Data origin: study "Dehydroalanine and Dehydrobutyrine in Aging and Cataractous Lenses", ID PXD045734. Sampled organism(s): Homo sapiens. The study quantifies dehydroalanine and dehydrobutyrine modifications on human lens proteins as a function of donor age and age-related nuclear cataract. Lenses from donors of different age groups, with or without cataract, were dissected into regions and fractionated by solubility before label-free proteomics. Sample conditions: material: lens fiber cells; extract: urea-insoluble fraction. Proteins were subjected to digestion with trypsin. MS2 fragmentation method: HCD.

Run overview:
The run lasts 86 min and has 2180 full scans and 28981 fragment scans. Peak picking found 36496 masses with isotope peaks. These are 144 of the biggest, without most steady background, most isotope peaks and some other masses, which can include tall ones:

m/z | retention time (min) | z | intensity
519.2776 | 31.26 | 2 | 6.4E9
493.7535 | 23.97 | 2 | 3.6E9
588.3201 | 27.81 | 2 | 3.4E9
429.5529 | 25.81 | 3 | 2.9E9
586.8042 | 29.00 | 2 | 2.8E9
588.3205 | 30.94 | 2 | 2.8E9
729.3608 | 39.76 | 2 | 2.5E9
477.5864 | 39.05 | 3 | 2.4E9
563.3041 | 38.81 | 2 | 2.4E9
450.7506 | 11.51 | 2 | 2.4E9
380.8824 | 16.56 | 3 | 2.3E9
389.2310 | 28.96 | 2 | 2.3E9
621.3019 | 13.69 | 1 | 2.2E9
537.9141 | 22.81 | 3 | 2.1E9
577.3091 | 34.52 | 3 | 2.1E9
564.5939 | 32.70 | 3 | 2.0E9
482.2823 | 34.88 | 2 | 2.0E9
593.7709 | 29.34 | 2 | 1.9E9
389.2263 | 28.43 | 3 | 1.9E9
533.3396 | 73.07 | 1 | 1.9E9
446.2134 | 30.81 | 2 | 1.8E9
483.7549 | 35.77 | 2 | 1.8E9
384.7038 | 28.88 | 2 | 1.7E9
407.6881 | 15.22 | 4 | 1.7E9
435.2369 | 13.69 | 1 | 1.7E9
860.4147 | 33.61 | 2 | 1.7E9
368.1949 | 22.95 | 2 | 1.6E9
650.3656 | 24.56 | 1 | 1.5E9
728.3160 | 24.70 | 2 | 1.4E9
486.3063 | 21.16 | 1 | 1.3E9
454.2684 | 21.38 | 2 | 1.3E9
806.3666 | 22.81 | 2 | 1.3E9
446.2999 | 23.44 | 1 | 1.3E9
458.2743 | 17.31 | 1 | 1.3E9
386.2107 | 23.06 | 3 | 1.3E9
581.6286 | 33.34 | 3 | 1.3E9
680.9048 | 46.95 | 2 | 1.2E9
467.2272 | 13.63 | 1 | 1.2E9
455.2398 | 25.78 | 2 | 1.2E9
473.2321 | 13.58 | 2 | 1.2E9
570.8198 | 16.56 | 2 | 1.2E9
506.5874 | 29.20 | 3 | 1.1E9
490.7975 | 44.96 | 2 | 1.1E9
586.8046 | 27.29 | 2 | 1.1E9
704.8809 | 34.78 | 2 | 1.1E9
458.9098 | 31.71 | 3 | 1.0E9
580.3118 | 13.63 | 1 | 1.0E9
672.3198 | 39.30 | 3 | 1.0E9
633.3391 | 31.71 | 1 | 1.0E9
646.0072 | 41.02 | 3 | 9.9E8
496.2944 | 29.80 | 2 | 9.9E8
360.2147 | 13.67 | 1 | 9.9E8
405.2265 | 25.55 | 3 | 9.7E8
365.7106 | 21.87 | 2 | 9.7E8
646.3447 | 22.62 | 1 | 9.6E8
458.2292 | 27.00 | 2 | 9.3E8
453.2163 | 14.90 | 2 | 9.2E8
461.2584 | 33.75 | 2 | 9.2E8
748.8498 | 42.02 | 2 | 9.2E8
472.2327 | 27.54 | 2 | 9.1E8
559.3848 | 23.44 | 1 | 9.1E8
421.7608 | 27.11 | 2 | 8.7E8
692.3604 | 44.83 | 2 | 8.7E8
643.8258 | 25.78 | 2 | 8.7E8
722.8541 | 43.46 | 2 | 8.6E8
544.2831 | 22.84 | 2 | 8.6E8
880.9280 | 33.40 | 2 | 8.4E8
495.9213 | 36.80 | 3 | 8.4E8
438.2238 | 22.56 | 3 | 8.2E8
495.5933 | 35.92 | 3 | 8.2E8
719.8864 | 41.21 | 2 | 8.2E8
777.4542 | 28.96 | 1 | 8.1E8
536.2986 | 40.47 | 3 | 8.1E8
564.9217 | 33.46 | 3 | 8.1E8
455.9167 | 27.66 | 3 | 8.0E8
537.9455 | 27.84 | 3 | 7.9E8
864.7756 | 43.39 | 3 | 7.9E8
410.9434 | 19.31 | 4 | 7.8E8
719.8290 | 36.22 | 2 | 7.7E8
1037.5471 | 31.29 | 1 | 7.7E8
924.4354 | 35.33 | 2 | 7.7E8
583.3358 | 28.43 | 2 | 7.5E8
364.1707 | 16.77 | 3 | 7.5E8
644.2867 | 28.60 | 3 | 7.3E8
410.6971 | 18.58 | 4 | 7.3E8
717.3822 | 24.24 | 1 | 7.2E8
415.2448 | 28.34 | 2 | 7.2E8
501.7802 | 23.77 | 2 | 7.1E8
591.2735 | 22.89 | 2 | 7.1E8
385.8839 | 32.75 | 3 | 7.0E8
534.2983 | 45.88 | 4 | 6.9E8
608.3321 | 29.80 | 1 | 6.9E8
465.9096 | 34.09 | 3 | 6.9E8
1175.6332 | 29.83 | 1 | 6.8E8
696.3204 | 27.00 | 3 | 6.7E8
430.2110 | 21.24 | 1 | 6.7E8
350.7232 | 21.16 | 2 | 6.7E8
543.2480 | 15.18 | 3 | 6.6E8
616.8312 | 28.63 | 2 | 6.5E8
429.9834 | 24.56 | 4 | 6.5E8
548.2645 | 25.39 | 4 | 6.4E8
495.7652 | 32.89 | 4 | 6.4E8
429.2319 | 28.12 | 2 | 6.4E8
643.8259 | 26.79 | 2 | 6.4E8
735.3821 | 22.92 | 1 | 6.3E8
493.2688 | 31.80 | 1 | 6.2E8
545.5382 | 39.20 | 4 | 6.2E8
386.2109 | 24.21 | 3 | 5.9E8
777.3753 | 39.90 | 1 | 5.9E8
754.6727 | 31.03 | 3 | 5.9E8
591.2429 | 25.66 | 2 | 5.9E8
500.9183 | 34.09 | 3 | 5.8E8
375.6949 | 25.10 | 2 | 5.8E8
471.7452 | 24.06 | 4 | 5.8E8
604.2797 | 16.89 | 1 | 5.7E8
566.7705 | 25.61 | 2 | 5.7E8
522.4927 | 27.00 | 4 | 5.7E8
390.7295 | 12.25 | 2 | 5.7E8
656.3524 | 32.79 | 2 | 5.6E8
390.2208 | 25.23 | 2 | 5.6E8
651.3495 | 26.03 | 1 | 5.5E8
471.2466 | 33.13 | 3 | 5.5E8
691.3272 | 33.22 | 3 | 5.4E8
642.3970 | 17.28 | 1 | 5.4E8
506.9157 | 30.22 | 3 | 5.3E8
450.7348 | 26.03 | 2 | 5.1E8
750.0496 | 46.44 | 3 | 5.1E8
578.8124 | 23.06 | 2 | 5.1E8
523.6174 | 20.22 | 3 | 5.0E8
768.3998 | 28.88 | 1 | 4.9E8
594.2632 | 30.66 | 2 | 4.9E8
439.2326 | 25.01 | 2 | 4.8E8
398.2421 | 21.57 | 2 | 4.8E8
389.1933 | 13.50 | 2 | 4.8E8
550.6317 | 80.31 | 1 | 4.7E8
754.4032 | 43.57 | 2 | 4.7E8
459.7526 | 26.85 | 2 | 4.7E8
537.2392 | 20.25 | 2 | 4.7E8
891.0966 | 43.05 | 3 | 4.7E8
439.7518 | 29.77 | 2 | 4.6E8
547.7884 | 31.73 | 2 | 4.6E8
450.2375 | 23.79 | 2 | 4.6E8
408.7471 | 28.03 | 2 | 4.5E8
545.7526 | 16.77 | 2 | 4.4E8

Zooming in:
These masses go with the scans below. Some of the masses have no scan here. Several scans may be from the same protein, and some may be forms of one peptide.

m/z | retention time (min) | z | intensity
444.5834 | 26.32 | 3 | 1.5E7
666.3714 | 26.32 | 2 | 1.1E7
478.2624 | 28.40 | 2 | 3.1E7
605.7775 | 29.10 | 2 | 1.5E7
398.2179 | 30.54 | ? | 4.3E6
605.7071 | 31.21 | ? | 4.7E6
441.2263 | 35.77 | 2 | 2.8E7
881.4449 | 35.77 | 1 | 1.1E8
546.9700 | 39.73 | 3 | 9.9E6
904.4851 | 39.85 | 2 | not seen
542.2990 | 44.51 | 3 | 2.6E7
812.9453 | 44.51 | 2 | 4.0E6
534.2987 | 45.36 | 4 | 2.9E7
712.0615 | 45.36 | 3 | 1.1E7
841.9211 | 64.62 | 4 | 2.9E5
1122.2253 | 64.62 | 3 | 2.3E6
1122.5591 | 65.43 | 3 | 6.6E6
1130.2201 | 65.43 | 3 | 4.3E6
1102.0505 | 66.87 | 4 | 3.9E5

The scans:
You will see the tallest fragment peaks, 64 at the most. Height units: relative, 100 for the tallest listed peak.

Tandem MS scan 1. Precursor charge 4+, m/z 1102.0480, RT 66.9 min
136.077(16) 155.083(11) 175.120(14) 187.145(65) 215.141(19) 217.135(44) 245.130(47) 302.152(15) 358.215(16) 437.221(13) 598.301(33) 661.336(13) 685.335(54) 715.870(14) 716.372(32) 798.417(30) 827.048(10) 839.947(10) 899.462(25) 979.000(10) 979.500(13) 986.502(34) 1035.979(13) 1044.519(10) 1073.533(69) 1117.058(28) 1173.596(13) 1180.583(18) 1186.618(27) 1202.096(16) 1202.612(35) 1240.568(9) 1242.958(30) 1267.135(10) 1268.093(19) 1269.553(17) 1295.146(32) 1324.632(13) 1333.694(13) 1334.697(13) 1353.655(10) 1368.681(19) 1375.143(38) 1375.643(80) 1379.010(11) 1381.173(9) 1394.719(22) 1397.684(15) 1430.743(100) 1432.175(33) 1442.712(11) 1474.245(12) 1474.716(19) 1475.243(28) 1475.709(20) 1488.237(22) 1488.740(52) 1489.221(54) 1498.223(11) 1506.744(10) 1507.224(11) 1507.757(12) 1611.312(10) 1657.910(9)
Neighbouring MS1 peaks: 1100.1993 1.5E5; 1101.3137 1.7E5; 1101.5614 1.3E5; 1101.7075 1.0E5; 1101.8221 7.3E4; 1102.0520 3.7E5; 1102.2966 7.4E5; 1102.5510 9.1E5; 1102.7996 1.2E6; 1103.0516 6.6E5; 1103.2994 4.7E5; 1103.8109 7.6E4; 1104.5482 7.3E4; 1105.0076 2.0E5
Marked peaks: [(136.077, "imm(Y)"), (155.083, "int GP"), (175.120, "y1"), (187.145, "a2"), (215.141, "b2"), (217.135, "int PF-CO"), (245.130, "int PF"), (302.152, "int GPF"), (358.215, "int LPF"), (598.301, "y4"), (661.336, "b6-H2O"), (685.335, "y5"), (715.870, "y12++"), (798.417, "y6"), (899.462, "y7"), (979.000, "y16++"), (979.500, "y16++ iso1"), (986.502, "y8"), (1073.533, "y9"), (1117.058, "y18++"), (1173.596, "y19++"), (1186.618, "y10"), (1202.096, "y20++"), (1242.958, "y31+++"), (1295.146, "y22++"), (1333.694, "y11"), (1334.697, "y11 iso1"), (1368.681, "y23++"), (1375.143, "b23++"), (1375.643, "b23++ iso1"), (1394.719, "b12"), (1397.684, "y35+++"), (1430.743, "y12"), (1488.237, "b25++"), (1488.740, "b25++ iso1")]
Top hit: TLGPFYPSRLFDQFFGEGLFEYDLLPFLSSTISPYYR + a sodium ion in place of a proton (+21.982 Da) (site open) (probable, 90%)

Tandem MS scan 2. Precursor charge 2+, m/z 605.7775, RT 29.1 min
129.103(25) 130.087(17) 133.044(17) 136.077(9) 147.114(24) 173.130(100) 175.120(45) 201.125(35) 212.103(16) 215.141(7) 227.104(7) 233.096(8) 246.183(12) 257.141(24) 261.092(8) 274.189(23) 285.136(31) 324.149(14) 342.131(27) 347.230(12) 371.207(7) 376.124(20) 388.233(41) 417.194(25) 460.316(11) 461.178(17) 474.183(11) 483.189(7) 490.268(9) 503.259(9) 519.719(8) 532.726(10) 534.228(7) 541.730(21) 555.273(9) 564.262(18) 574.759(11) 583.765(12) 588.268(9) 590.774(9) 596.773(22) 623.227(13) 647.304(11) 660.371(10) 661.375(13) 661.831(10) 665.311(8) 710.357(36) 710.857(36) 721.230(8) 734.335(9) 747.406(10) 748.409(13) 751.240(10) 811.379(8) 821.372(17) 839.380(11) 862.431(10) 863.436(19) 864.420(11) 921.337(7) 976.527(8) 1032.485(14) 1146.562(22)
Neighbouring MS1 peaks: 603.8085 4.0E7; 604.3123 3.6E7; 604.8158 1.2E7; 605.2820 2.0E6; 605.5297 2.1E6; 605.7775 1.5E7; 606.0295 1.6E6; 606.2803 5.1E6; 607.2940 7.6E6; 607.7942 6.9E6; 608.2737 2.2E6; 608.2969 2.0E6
Marked peaks: [(129.103, "y1-H2O"), (130.087, "y1-NH3"), (147.114, "y1"), (246.183, "y2"), (257.141, "a2"), (285.136, "b2"), (347.230, "y3"), (376.124, "b6++"), (460.316, "y4"), (474.183, "b8-H2O++"), (483.189, "b8++"), (532.726, "b9++"), (596.773, "precursor-H2O++"), (751.240, "b6"), (821.372, "y7-H2O"), (839.380, "y7")]
Top hit: HFSPEDLTVK and a calcium ion in place of two protons (+37.947 Da), position not fixed by the fragments (probable, 90%)

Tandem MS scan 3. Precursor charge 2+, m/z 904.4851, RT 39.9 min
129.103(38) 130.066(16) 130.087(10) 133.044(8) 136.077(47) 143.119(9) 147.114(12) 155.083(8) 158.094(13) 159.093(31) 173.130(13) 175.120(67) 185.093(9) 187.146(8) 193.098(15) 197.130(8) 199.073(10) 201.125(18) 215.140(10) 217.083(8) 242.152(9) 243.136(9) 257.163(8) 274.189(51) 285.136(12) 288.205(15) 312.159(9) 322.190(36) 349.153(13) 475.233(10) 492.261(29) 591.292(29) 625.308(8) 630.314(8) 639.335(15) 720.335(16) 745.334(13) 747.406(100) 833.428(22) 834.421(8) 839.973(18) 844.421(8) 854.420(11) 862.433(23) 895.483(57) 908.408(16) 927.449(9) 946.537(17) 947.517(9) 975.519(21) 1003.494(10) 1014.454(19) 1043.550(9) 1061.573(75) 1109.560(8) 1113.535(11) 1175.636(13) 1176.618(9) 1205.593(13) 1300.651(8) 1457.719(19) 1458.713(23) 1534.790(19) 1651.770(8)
Marked peaks: [(158.094, "y1-NH3"), (173.130, "int SL-CO"), (175.120, "y1"), (199.073, "b2-H2O"), (201.125, "int SL"), (217.083, "b2"), (257.163, "y2-NH3"), (274.189, "y2"), (312.159, "b3-H2O"), (747.406, "y7"), (839.973, "y15++"), (844.421, "y8-H2O"), (862.433, "y8"), (895.483, "precursor-H2O++"), (946.537, "b8"), (975.519, "y9"), (1043.550, "b9-H2O"), (1061.573, "b9"), (1175.636, "y11"), (1534.790, "b14")]
Top hit: Q(+0.98)SLFRTVLDSGISEVR (secure, 99%)

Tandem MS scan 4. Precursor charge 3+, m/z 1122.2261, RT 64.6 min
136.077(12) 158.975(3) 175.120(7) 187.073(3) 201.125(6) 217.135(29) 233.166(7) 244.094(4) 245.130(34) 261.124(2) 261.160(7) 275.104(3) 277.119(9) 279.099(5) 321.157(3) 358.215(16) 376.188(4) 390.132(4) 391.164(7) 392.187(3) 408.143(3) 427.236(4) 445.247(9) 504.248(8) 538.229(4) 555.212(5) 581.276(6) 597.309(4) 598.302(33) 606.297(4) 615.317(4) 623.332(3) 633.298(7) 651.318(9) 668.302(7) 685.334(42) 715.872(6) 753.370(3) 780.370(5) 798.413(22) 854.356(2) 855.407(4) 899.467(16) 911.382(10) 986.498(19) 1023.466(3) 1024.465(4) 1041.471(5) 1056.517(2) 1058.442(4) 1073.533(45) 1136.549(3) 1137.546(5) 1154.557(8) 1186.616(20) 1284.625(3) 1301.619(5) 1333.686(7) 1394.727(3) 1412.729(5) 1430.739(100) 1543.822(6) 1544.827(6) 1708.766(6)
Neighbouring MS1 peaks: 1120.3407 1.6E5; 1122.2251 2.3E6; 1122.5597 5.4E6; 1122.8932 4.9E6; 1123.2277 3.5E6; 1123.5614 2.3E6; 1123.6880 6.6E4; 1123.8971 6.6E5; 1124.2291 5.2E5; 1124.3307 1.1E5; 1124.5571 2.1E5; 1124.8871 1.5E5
Against scan 1, the neutral mass is about 1040.51 Da lighter. Recurring here: scan 1's y6, y7, y8, y9, y10, y11, y12 and y12++.
Marked peaks: [(136.077, "imm(Y)"), (175.120, "y1"), (187.073, "int GE"), (201.125, "int LS"), (217.135, "int PF-CO"), (233.166, "a2"), (244.094, "int DQ"), (245.130, "int PF"), (261.124, "int PY"), (261.160, "b2"), (277.119, "int FE"), (279.099, "int YD"), (321.157, "y2-NH3"), (358.215, "int LPF"), (376.188, "b3"), (390.132, "int EYD-H2O"), (391.164, "int FDQ"), (408.143, "int EYD"), (445.247, "int PFLS"), (504.248, "b4"), (538.229, "int FDQF"), (555.212, "int FEYD"), (581.276, "y4-NH3"), (598.302, "y4"), (651.318, "b5"), (668.302, "y5-NH3"), (685.334, "y5"), (715.872, "y12++"), (780.370, "b6-H2O"), (798.413, "y6"), (855.407, "b7"), (899.467, "y7"), (986.498, "y8"), (1023.466, "b9-H2O"), (1041.471, "b9"), (1073.533, "y9"), (1136.549, "b10-H2O"), (1154.557, "b10"), (1186.616, "y10"), (1301.619, "b11"), (1333.686, "y11"), (1412.729, "y12-H2O"), (1430.739, "y12"), (1543.822, "y13"), (1544.827, "y13 iso1"), (1708.766, "b14")]
Top hit: LFDQFFGEGLFEYDLLPFLSSTISPYYR (secure, 99%)

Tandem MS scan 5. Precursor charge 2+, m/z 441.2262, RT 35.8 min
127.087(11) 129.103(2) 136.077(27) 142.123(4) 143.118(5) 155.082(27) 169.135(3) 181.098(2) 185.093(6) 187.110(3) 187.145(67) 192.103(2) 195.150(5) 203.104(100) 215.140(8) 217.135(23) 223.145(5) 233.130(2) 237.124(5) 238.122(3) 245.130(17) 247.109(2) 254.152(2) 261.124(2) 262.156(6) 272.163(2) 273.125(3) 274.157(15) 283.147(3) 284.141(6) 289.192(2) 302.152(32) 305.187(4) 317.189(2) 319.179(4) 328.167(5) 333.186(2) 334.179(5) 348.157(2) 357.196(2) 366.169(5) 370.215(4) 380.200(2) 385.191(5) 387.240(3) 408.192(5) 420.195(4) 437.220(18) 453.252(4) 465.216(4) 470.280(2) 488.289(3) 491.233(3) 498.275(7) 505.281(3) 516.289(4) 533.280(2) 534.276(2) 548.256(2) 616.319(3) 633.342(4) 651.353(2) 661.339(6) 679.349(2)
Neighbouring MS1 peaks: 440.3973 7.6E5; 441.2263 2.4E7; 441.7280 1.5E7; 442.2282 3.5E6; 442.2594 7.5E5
Marked peaks: [(127.087, "int GP-CO"), (136.077, "imm(Y)"), (155.082, "int GP"), (185.093, "y2-H2O"), (187.145, "a2"), (203.104, "y2"), (215.140, "b2"), (217.135, "int PF-CO"), (233.130, "int YP-CO"), (245.130, "int PF"), (254.152, "b3-H2O"), (261.124, "int YP"), (272.163, "b3"), (302.152, "int GPF"), (348.157, "y3-H2O"), (366.169, "y3"), (408.192, "int PFY"), (465.216, "int GPFY"), (488.289, "a5"), (498.275, "b5-H2O"), (516.289, "b5"), (651.353, "a6"), (661.339, "b6-H2O"), (679.349, "b6")]
Top hit: TLGPFYPS (probable, 90%)

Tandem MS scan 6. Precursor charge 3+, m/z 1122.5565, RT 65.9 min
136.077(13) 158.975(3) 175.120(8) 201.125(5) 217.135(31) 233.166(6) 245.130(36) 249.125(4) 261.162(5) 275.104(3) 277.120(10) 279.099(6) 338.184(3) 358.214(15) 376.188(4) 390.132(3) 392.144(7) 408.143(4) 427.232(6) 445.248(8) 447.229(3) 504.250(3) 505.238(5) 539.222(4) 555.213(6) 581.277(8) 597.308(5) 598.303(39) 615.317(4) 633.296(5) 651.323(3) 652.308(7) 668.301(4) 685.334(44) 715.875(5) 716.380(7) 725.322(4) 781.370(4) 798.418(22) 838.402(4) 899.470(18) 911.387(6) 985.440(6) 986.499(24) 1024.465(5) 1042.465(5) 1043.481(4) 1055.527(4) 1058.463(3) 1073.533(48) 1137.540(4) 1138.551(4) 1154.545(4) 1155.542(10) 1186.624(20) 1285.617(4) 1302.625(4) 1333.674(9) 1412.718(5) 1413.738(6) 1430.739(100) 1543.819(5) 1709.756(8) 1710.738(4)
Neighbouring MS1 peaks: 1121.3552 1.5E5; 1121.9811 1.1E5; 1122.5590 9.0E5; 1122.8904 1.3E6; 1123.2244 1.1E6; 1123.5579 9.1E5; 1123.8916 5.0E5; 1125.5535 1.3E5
Against scan 4, the neutral mass is about 0.99 Da heavier. Shared peaks include that scan's y7, y8, y9, y10, y11, y12, y12++ and y13. Moved by the same mass: that scan's b4 to 505.238, b5 to 652.308, b9 to 1042.465, b10 to 1155.542, b11 to 1302.625.
Marked peaks: [(136.077, "imm(Y)"), (175.120, "y1"), (201.125, "int LS"), (217.135, "int PF-CO"), (233.166, "a2"), (245.130, "int PF"), (249.125, "int Q(+0.98)F-CO"), (261.162, "b2"), (277.120, "int Q(+0.98)F"), (279.099, "int YD"), (338.184, "y2"), (358.214, "int LPF"), (376.188, "b3"), (390.132, "int EYD-H2O"), (408.143, "int EYD"), (445.248, "int PFLS"), (447.229, "int EGLF"), (505.238, "b4"), (555.213, "int FEYD"), (581.277, "y4-NH3"), (598.303, "y4"), (652.308, "b5"), (668.301, "y5-NH3"), (685.334, "y5"), (715.875, "y12++"), (716.380, "y12++ iso1"), (781.370, "b6-H2O"), (798.418, "y6"), (899.470, "y7"), (985.440, "b8"), (986.499, "y8"), (1042.465, "b9"), (1055.527, "y9-H2O"), (1073.533, "y9"), (1137.540, "b10-H2O"), (1138.551, "b10-H2O iso1"), (1155.542, "b10"), (1186.624, "y10"), (1302.625, "b11"), (1333.674, "y11"), (1412.718, "y12-H2O"), (1430.739, "y12"), (1543.819, "y13"), (1709.756, "b14")]
Top hit: LFDQ(+0.98)FFGEGLFEYDLLPFLSSTISPYYR (probable, 85%)

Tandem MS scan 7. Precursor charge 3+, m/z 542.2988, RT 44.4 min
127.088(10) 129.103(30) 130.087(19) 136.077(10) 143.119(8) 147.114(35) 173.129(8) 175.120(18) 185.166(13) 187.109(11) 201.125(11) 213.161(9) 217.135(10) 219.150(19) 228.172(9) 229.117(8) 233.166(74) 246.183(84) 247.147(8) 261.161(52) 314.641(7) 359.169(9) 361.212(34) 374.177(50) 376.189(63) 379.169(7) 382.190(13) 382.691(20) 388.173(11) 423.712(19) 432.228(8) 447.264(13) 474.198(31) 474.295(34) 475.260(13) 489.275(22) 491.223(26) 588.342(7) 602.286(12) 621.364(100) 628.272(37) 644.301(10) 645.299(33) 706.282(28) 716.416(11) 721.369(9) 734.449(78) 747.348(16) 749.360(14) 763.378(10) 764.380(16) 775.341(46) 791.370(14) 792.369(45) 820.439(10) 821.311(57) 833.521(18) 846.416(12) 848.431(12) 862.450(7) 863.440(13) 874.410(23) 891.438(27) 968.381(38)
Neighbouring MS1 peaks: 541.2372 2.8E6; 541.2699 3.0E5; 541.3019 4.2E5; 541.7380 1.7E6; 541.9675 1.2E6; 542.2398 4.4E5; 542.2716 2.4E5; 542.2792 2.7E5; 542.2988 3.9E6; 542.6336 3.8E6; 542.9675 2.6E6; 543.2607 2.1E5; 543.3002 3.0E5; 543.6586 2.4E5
Marked peaks: [(129.103, "y1-H2O"), (130.087, "y1-NH3"), (147.114, "y1"), (185.166, "int VI-CO"), (213.161, "int VI"), (219.150, "int FV-CO"), (228.172, "y2-H2O"), (233.166, "int IF-CO"), (246.183, "y2"), (247.147, "int FV"), (261.161, "int IF"), (314.641, "b5-NH3++"), (359.169, "b3"), (361.212, "y3"), (376.189, "int FLD"), (388.173, "b6-NH3++"), (474.198, "b4"), (474.295, "y4"), (475.260, "int FLDV"), (489.275, "int IFLD"), (621.364, "y5"), (628.272, "b5-NH3"), (645.299, "b5"), (734.449, "y6"), (775.341, "b6-NH3"), (792.369, "b6"), (833.521, "y7"), (863.440, "a7"), (874.410, "b7-NH3"), (891.438, "b7")]
Top hit: SDRDK(+43.01)FVIFLDVK (probable, 90%)

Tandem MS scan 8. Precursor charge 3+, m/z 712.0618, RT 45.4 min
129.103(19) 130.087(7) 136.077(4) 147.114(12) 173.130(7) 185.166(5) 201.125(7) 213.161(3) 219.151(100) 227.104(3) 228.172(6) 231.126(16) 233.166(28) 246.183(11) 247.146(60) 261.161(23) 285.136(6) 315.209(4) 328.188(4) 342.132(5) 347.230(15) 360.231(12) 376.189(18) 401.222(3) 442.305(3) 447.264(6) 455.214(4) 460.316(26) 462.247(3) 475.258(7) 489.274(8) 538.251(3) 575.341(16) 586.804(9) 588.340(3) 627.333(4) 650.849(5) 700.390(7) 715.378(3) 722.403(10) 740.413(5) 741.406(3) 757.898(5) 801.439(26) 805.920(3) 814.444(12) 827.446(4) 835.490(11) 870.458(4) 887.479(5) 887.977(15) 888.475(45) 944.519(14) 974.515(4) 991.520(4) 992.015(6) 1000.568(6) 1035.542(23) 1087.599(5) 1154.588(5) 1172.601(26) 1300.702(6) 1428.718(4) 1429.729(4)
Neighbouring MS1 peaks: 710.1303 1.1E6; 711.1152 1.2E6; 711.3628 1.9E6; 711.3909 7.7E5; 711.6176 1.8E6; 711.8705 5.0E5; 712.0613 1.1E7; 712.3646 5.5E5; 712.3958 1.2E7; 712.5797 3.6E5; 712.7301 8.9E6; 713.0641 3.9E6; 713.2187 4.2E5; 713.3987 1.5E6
Compared with scan 2, this peptide measures about 923.62 Da heavier. Shared peaks include that scan's y1, y2, y3 and y4.
Marked peaks: [(129.103, "y1-H2O"), (130.087, "y1-NH3"), (147.114, "y1"), (173.130, "int TV-CO"), (185.166, "int VI-CO"), (201.125, "int TV"), (213.161, "int VI"), (219.151, "a2"), (227.104, "int PE"), (228.172, "y2-H2O"), (233.166, "int IF-CO"), (246.183, "y2"), (247.146, "b2"), (261.161, "int IF"), (285.136, "int HF"), (328.188, "int LDV"), (342.132, "int PED"), (347.230, "y3"), (360.231, "b3"), (376.189, "int FLD"), (401.222, "y7++"), (442.305, "y4-H2O"), (455.214, "int PEDL"), (460.316, "y4"), (475.258, "int FLDV"), (489.274, "int IFLD"), (575.341, "y5"), (586.804, "y10++"), (650.849, "y11++"), (700.390, "y12++"), (757.898, "y13++"), (801.439, "y7"), (814.444, "y14++"), (870.458, "y8-H2O"), (887.977, "y15++"), (888.475, "y8"), (944.519, "y16++"), (1035.542, "y9"), (1154.588, "y10-H2O"), (1172.601, "y10"), (1300.702, "y11")]
Top hit: FVIFLDVKHFSPEDLTVK (secure, 99%)

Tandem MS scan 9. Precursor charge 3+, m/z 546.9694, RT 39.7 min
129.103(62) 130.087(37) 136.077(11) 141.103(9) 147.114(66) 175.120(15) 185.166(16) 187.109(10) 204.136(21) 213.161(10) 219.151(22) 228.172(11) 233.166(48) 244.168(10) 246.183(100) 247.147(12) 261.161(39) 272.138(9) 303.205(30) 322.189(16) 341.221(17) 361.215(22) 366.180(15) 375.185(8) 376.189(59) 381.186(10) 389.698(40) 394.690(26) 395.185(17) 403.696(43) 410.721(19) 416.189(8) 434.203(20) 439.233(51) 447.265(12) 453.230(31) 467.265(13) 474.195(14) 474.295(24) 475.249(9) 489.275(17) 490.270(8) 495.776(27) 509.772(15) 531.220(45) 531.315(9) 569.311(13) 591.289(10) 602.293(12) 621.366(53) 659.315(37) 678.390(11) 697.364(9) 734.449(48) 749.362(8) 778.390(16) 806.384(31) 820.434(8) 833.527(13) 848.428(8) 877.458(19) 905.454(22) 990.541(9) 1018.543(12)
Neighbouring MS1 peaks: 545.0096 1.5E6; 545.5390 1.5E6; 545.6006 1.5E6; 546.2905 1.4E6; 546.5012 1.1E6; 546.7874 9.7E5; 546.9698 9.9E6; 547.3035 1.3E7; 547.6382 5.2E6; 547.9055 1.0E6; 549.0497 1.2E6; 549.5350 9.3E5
Against scan 7, the neutral mass is about 14.01 Da heavier. The peaks in common include that scan's y1, y2, y3, y4, y5, y6 and y7. Shifted by that mass: scan 7's b5 to 659.315, b6 to 806.384, b7 to 905.454.
Marked peaks: [(129.103, "y1-H2O"), (130.087, "y1-NH3"), (147.114, "y1"), (185.166, "int VI-CO"), (213.161, "int VI"), (219.151, "int FV-CO"), (228.172, "y2-H2O"), (233.166, "int IF-CO"), (246.183, "y2"), (247.147, "int FV"), (261.161, "int IF"), (272.138, "int DR"), (361.215, "y3"), (376.189, "int FLD"), (394.690, "b6-H2O++"), (395.185, "b6-NH3++"), (403.696, "b6++"), (416.189, "b3"), (453.230, "b7++"), (474.295, "y4"), (489.275, "int IFLD"), (490.270, "int DKFV"), (509.772, "b8++"), (531.220, "b4"), (621.366, "y5"), (659.315, "b5"), (697.364, "b11++"), (734.449, "y6"), (778.390, "a6"), (806.384, "b6"), (833.527, "y7"), (877.458, "a7"), (905.454, "b7"), (990.541, "a8"), (1018.543, "b8")]
Top hit: (+57.02)-SDRDKFVIFLDVK (uncertain, 60%); else SD(+57.02)RDKFVIFLDVK (outside chance, 10%)
Too few site-determining ions to place the modification firmly.

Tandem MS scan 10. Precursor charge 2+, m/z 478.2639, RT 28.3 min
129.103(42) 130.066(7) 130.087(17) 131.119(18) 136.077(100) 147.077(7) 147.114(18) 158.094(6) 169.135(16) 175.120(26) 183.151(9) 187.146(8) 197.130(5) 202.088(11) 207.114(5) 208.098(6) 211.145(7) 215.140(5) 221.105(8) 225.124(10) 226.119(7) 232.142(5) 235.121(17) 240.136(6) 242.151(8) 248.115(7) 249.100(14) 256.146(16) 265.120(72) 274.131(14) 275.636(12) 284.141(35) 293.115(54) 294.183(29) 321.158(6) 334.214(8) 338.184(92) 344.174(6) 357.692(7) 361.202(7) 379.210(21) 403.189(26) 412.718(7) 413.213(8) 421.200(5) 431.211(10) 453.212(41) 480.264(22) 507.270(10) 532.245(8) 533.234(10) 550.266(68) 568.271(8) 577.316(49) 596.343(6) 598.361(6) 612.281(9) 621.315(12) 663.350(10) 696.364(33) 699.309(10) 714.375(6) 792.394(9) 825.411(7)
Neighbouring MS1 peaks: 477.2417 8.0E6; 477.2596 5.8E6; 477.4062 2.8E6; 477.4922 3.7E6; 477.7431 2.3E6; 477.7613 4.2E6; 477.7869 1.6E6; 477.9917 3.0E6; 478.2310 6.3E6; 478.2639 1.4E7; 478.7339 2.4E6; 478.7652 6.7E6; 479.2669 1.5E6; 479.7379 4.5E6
Marked peaks: [(129.103, "y1-H2O"), (130.087, "y1-NH3"), (147.114, "y1"), (225.124, "b2-NH3"), (242.151, "b2"), (294.183, "y2"), (357.692, "y5++"), (361.202, "b3-H2O"), (379.210, "b3"), (480.264, "y3"), (577.316, "y4"), (714.375, "y5"), (792.394, "b6-NH3"), (825.411, "y6-NH3")]
Top hit: IQHPWFK (secure, 99%)

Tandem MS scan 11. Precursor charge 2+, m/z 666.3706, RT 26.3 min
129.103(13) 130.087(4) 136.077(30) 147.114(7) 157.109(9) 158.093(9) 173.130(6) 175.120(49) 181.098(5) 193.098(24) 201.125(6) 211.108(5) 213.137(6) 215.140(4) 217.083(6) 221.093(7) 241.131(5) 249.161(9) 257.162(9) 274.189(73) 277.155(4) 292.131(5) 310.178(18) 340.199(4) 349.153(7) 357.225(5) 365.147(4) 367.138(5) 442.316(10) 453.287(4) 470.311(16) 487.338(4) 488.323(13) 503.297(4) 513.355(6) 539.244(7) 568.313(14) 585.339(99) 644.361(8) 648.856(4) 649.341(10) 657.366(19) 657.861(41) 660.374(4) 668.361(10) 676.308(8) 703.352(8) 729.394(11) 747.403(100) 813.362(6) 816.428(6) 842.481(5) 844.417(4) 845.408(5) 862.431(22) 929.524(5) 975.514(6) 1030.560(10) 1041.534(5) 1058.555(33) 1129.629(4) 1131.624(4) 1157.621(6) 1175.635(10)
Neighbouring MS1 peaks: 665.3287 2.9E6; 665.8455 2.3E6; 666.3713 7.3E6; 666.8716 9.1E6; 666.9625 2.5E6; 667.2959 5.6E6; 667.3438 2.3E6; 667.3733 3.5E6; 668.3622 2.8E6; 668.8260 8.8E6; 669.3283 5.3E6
Compared with scan 3, this peptide measures about 476.23 Da lighter. Shared peaks include scan 3's y1, y2, y7, y8, y9 and y11. Shifted by that mass: that scan's b8 to 470.311 (b4 here), b9 to 585.339 (b5 here), b14 to 1058.555 (b10 here).
Marked peaks: [(157.109, "y1-H2O"), (158.093, "y1-NH3"), (173.130, "int TV-CO"), (175.120, "y1"), (201.125, "int TV"), (217.083, "int SE"), (241.131, "b2-NH3"), (257.162, "y2-NH3"), (274.189, "y2"), (340.199, "b3-NH3"), (357.225, "b3"), (442.316, "a4"), (453.287, "b4-NH3"), (470.311, "b4"), (568.313, "b5-NH3"), (585.339, "b5"), (657.366, "precursor-H2O++"), (657.861, "precursor-NH3++"), (660.374, "y6"), (729.394, "b7"), (747.403, "y7"), (842.481, "b8"), (844.417, "y8-H2O"), (845.408, "y8-NH3"), (862.431, "y8"), (975.514, "y9"), (1030.560, "a10"), (1041.534, "b10-NH3"), (1058.555, "b10"), (1129.629, "a11"), (1157.621, "b11"), (1175.635, "y11")]
Top hit: RTVLDSGISEVR (secure, 99%)

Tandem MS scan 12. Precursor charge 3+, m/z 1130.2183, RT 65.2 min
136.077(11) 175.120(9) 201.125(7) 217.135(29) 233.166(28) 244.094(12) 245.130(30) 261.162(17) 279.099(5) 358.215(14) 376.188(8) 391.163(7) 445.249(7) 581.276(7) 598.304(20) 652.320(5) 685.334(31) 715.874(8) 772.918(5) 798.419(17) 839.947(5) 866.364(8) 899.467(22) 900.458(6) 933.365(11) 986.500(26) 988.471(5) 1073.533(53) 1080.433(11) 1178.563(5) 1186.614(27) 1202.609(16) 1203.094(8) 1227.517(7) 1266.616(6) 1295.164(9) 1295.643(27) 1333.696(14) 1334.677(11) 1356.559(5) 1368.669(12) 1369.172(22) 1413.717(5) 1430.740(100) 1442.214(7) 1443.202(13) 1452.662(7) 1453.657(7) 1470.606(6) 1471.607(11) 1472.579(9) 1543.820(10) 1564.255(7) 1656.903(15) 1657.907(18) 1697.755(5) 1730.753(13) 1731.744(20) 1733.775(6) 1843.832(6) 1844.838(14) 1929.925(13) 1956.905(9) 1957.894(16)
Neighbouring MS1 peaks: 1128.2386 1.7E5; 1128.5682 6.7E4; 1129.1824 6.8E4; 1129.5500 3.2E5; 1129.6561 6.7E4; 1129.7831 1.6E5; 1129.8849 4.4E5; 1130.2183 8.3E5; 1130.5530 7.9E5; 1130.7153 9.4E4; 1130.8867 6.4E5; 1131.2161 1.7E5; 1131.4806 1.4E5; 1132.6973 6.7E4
Compared with scan 4, this peptide measures about 23.98 Da heavier. Recurring here: scan 4's y7, y8, y9, y10, y11, y12, y12++ and y13.
Marked peaks: [(136.077, "imm(Y)"), (175.120, "y1"), (201.125, "int LS"), (217.135, "int PF-CO"), (233.166, "a2"), (244.094, "int DQ"), (245.130, "int PF"), (261.162, "b2"), (279.099, "int YD"), (358.215, "int LPF"), (376.188, "b3"), (391.163, "int FDQ"), (445.249, "int PFLS"), (581.276, "y4-NH3"), (598.304, "y4"), (685.334, "y5"), (715.874, "y12++"), (798.419, "y6"), (899.467, "y7"), (986.500, "y8"), (1073.533, "y9"), (1186.614, "y10"), (1203.094, "y20++"), (1333.696, "y11"), (1413.717, "y12-NH3"), (1430.740, "y12"), (1443.202, "y24++"), (1543.820, "y13"), (1656.903, "y14"), (1657.907, "y14 iso1")]
Top hit: LFDQFFGEGLFEYDLLPFLSSTISPYYR plus an aluminium ion in place of three protons (+23.958 Da), site not determined (probable, 90%)

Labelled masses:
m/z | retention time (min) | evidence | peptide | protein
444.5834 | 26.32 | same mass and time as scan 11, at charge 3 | RTVLDSGISEVR | CRYAA
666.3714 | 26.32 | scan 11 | RTVLDSGISEVR | CRYAA
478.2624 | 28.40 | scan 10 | IQHPWFK | CRYAA
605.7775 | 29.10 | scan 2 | HFSPEDLTVK with a calcium ion in place of two protons (+37.947 Da); the site is not settled | CRYAA
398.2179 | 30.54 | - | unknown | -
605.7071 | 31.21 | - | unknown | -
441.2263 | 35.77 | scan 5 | TLGPFYPS | CRYAA
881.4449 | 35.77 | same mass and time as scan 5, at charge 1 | TLGPFYPS | CRYAA
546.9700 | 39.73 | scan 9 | (+57.02)-SDRDKFVIFLDVK (uncertain) | CRYAA, if the peptide is right
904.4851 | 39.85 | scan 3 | Q(+0.98)SLFRTVLDSGISEVR | CRYAA
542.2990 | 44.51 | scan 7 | SDRDK(+43.01)FVIFLDVK | CRYAA
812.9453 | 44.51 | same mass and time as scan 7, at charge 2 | SDRDK(+43.01)FVIFLDVK | CRYAA
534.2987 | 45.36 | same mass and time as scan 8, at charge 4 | FVIFLDVKHFSPEDLTVK | CRYAA
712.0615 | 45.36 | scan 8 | FVIFLDVKHFSPEDLTVK | CRYAA
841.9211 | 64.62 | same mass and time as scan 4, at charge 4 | LFDQFFGEGLFEYDLLPFLSSTISPYYR | CRYAA
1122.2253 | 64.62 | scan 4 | LFDQFFGEGLFEYDLLPFLSSTISPYYR | CRYAA
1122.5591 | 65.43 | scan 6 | LFDQ(+0.98)FFGEGLFEYDLLPFLSSTISPYYR | CRYAA
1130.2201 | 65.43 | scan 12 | LFDQFFGEGLFEYDLLPFLSSTISPYYR with an aluminium ion in place of three protons (+23.958 Da); the site is not settled | CRYAA
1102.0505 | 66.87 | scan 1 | TLGPFYPSRLFDQFFGEGLFEYDLLPFLSSTISPYYR, carrying a sodium ion in place of a proton (+21.982 Da) at an undetermined site | CRYAA

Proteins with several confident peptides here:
- Scans 1, 2, 3, 4, 5, 6, 7, 8, 10, 11 and 12: 9 peptides of Alpha-crystallin A chain (CRYAA, P02489). These scans cover residues 5-11 and 13-88 of its 173 residues. Scan 9 may belong here too.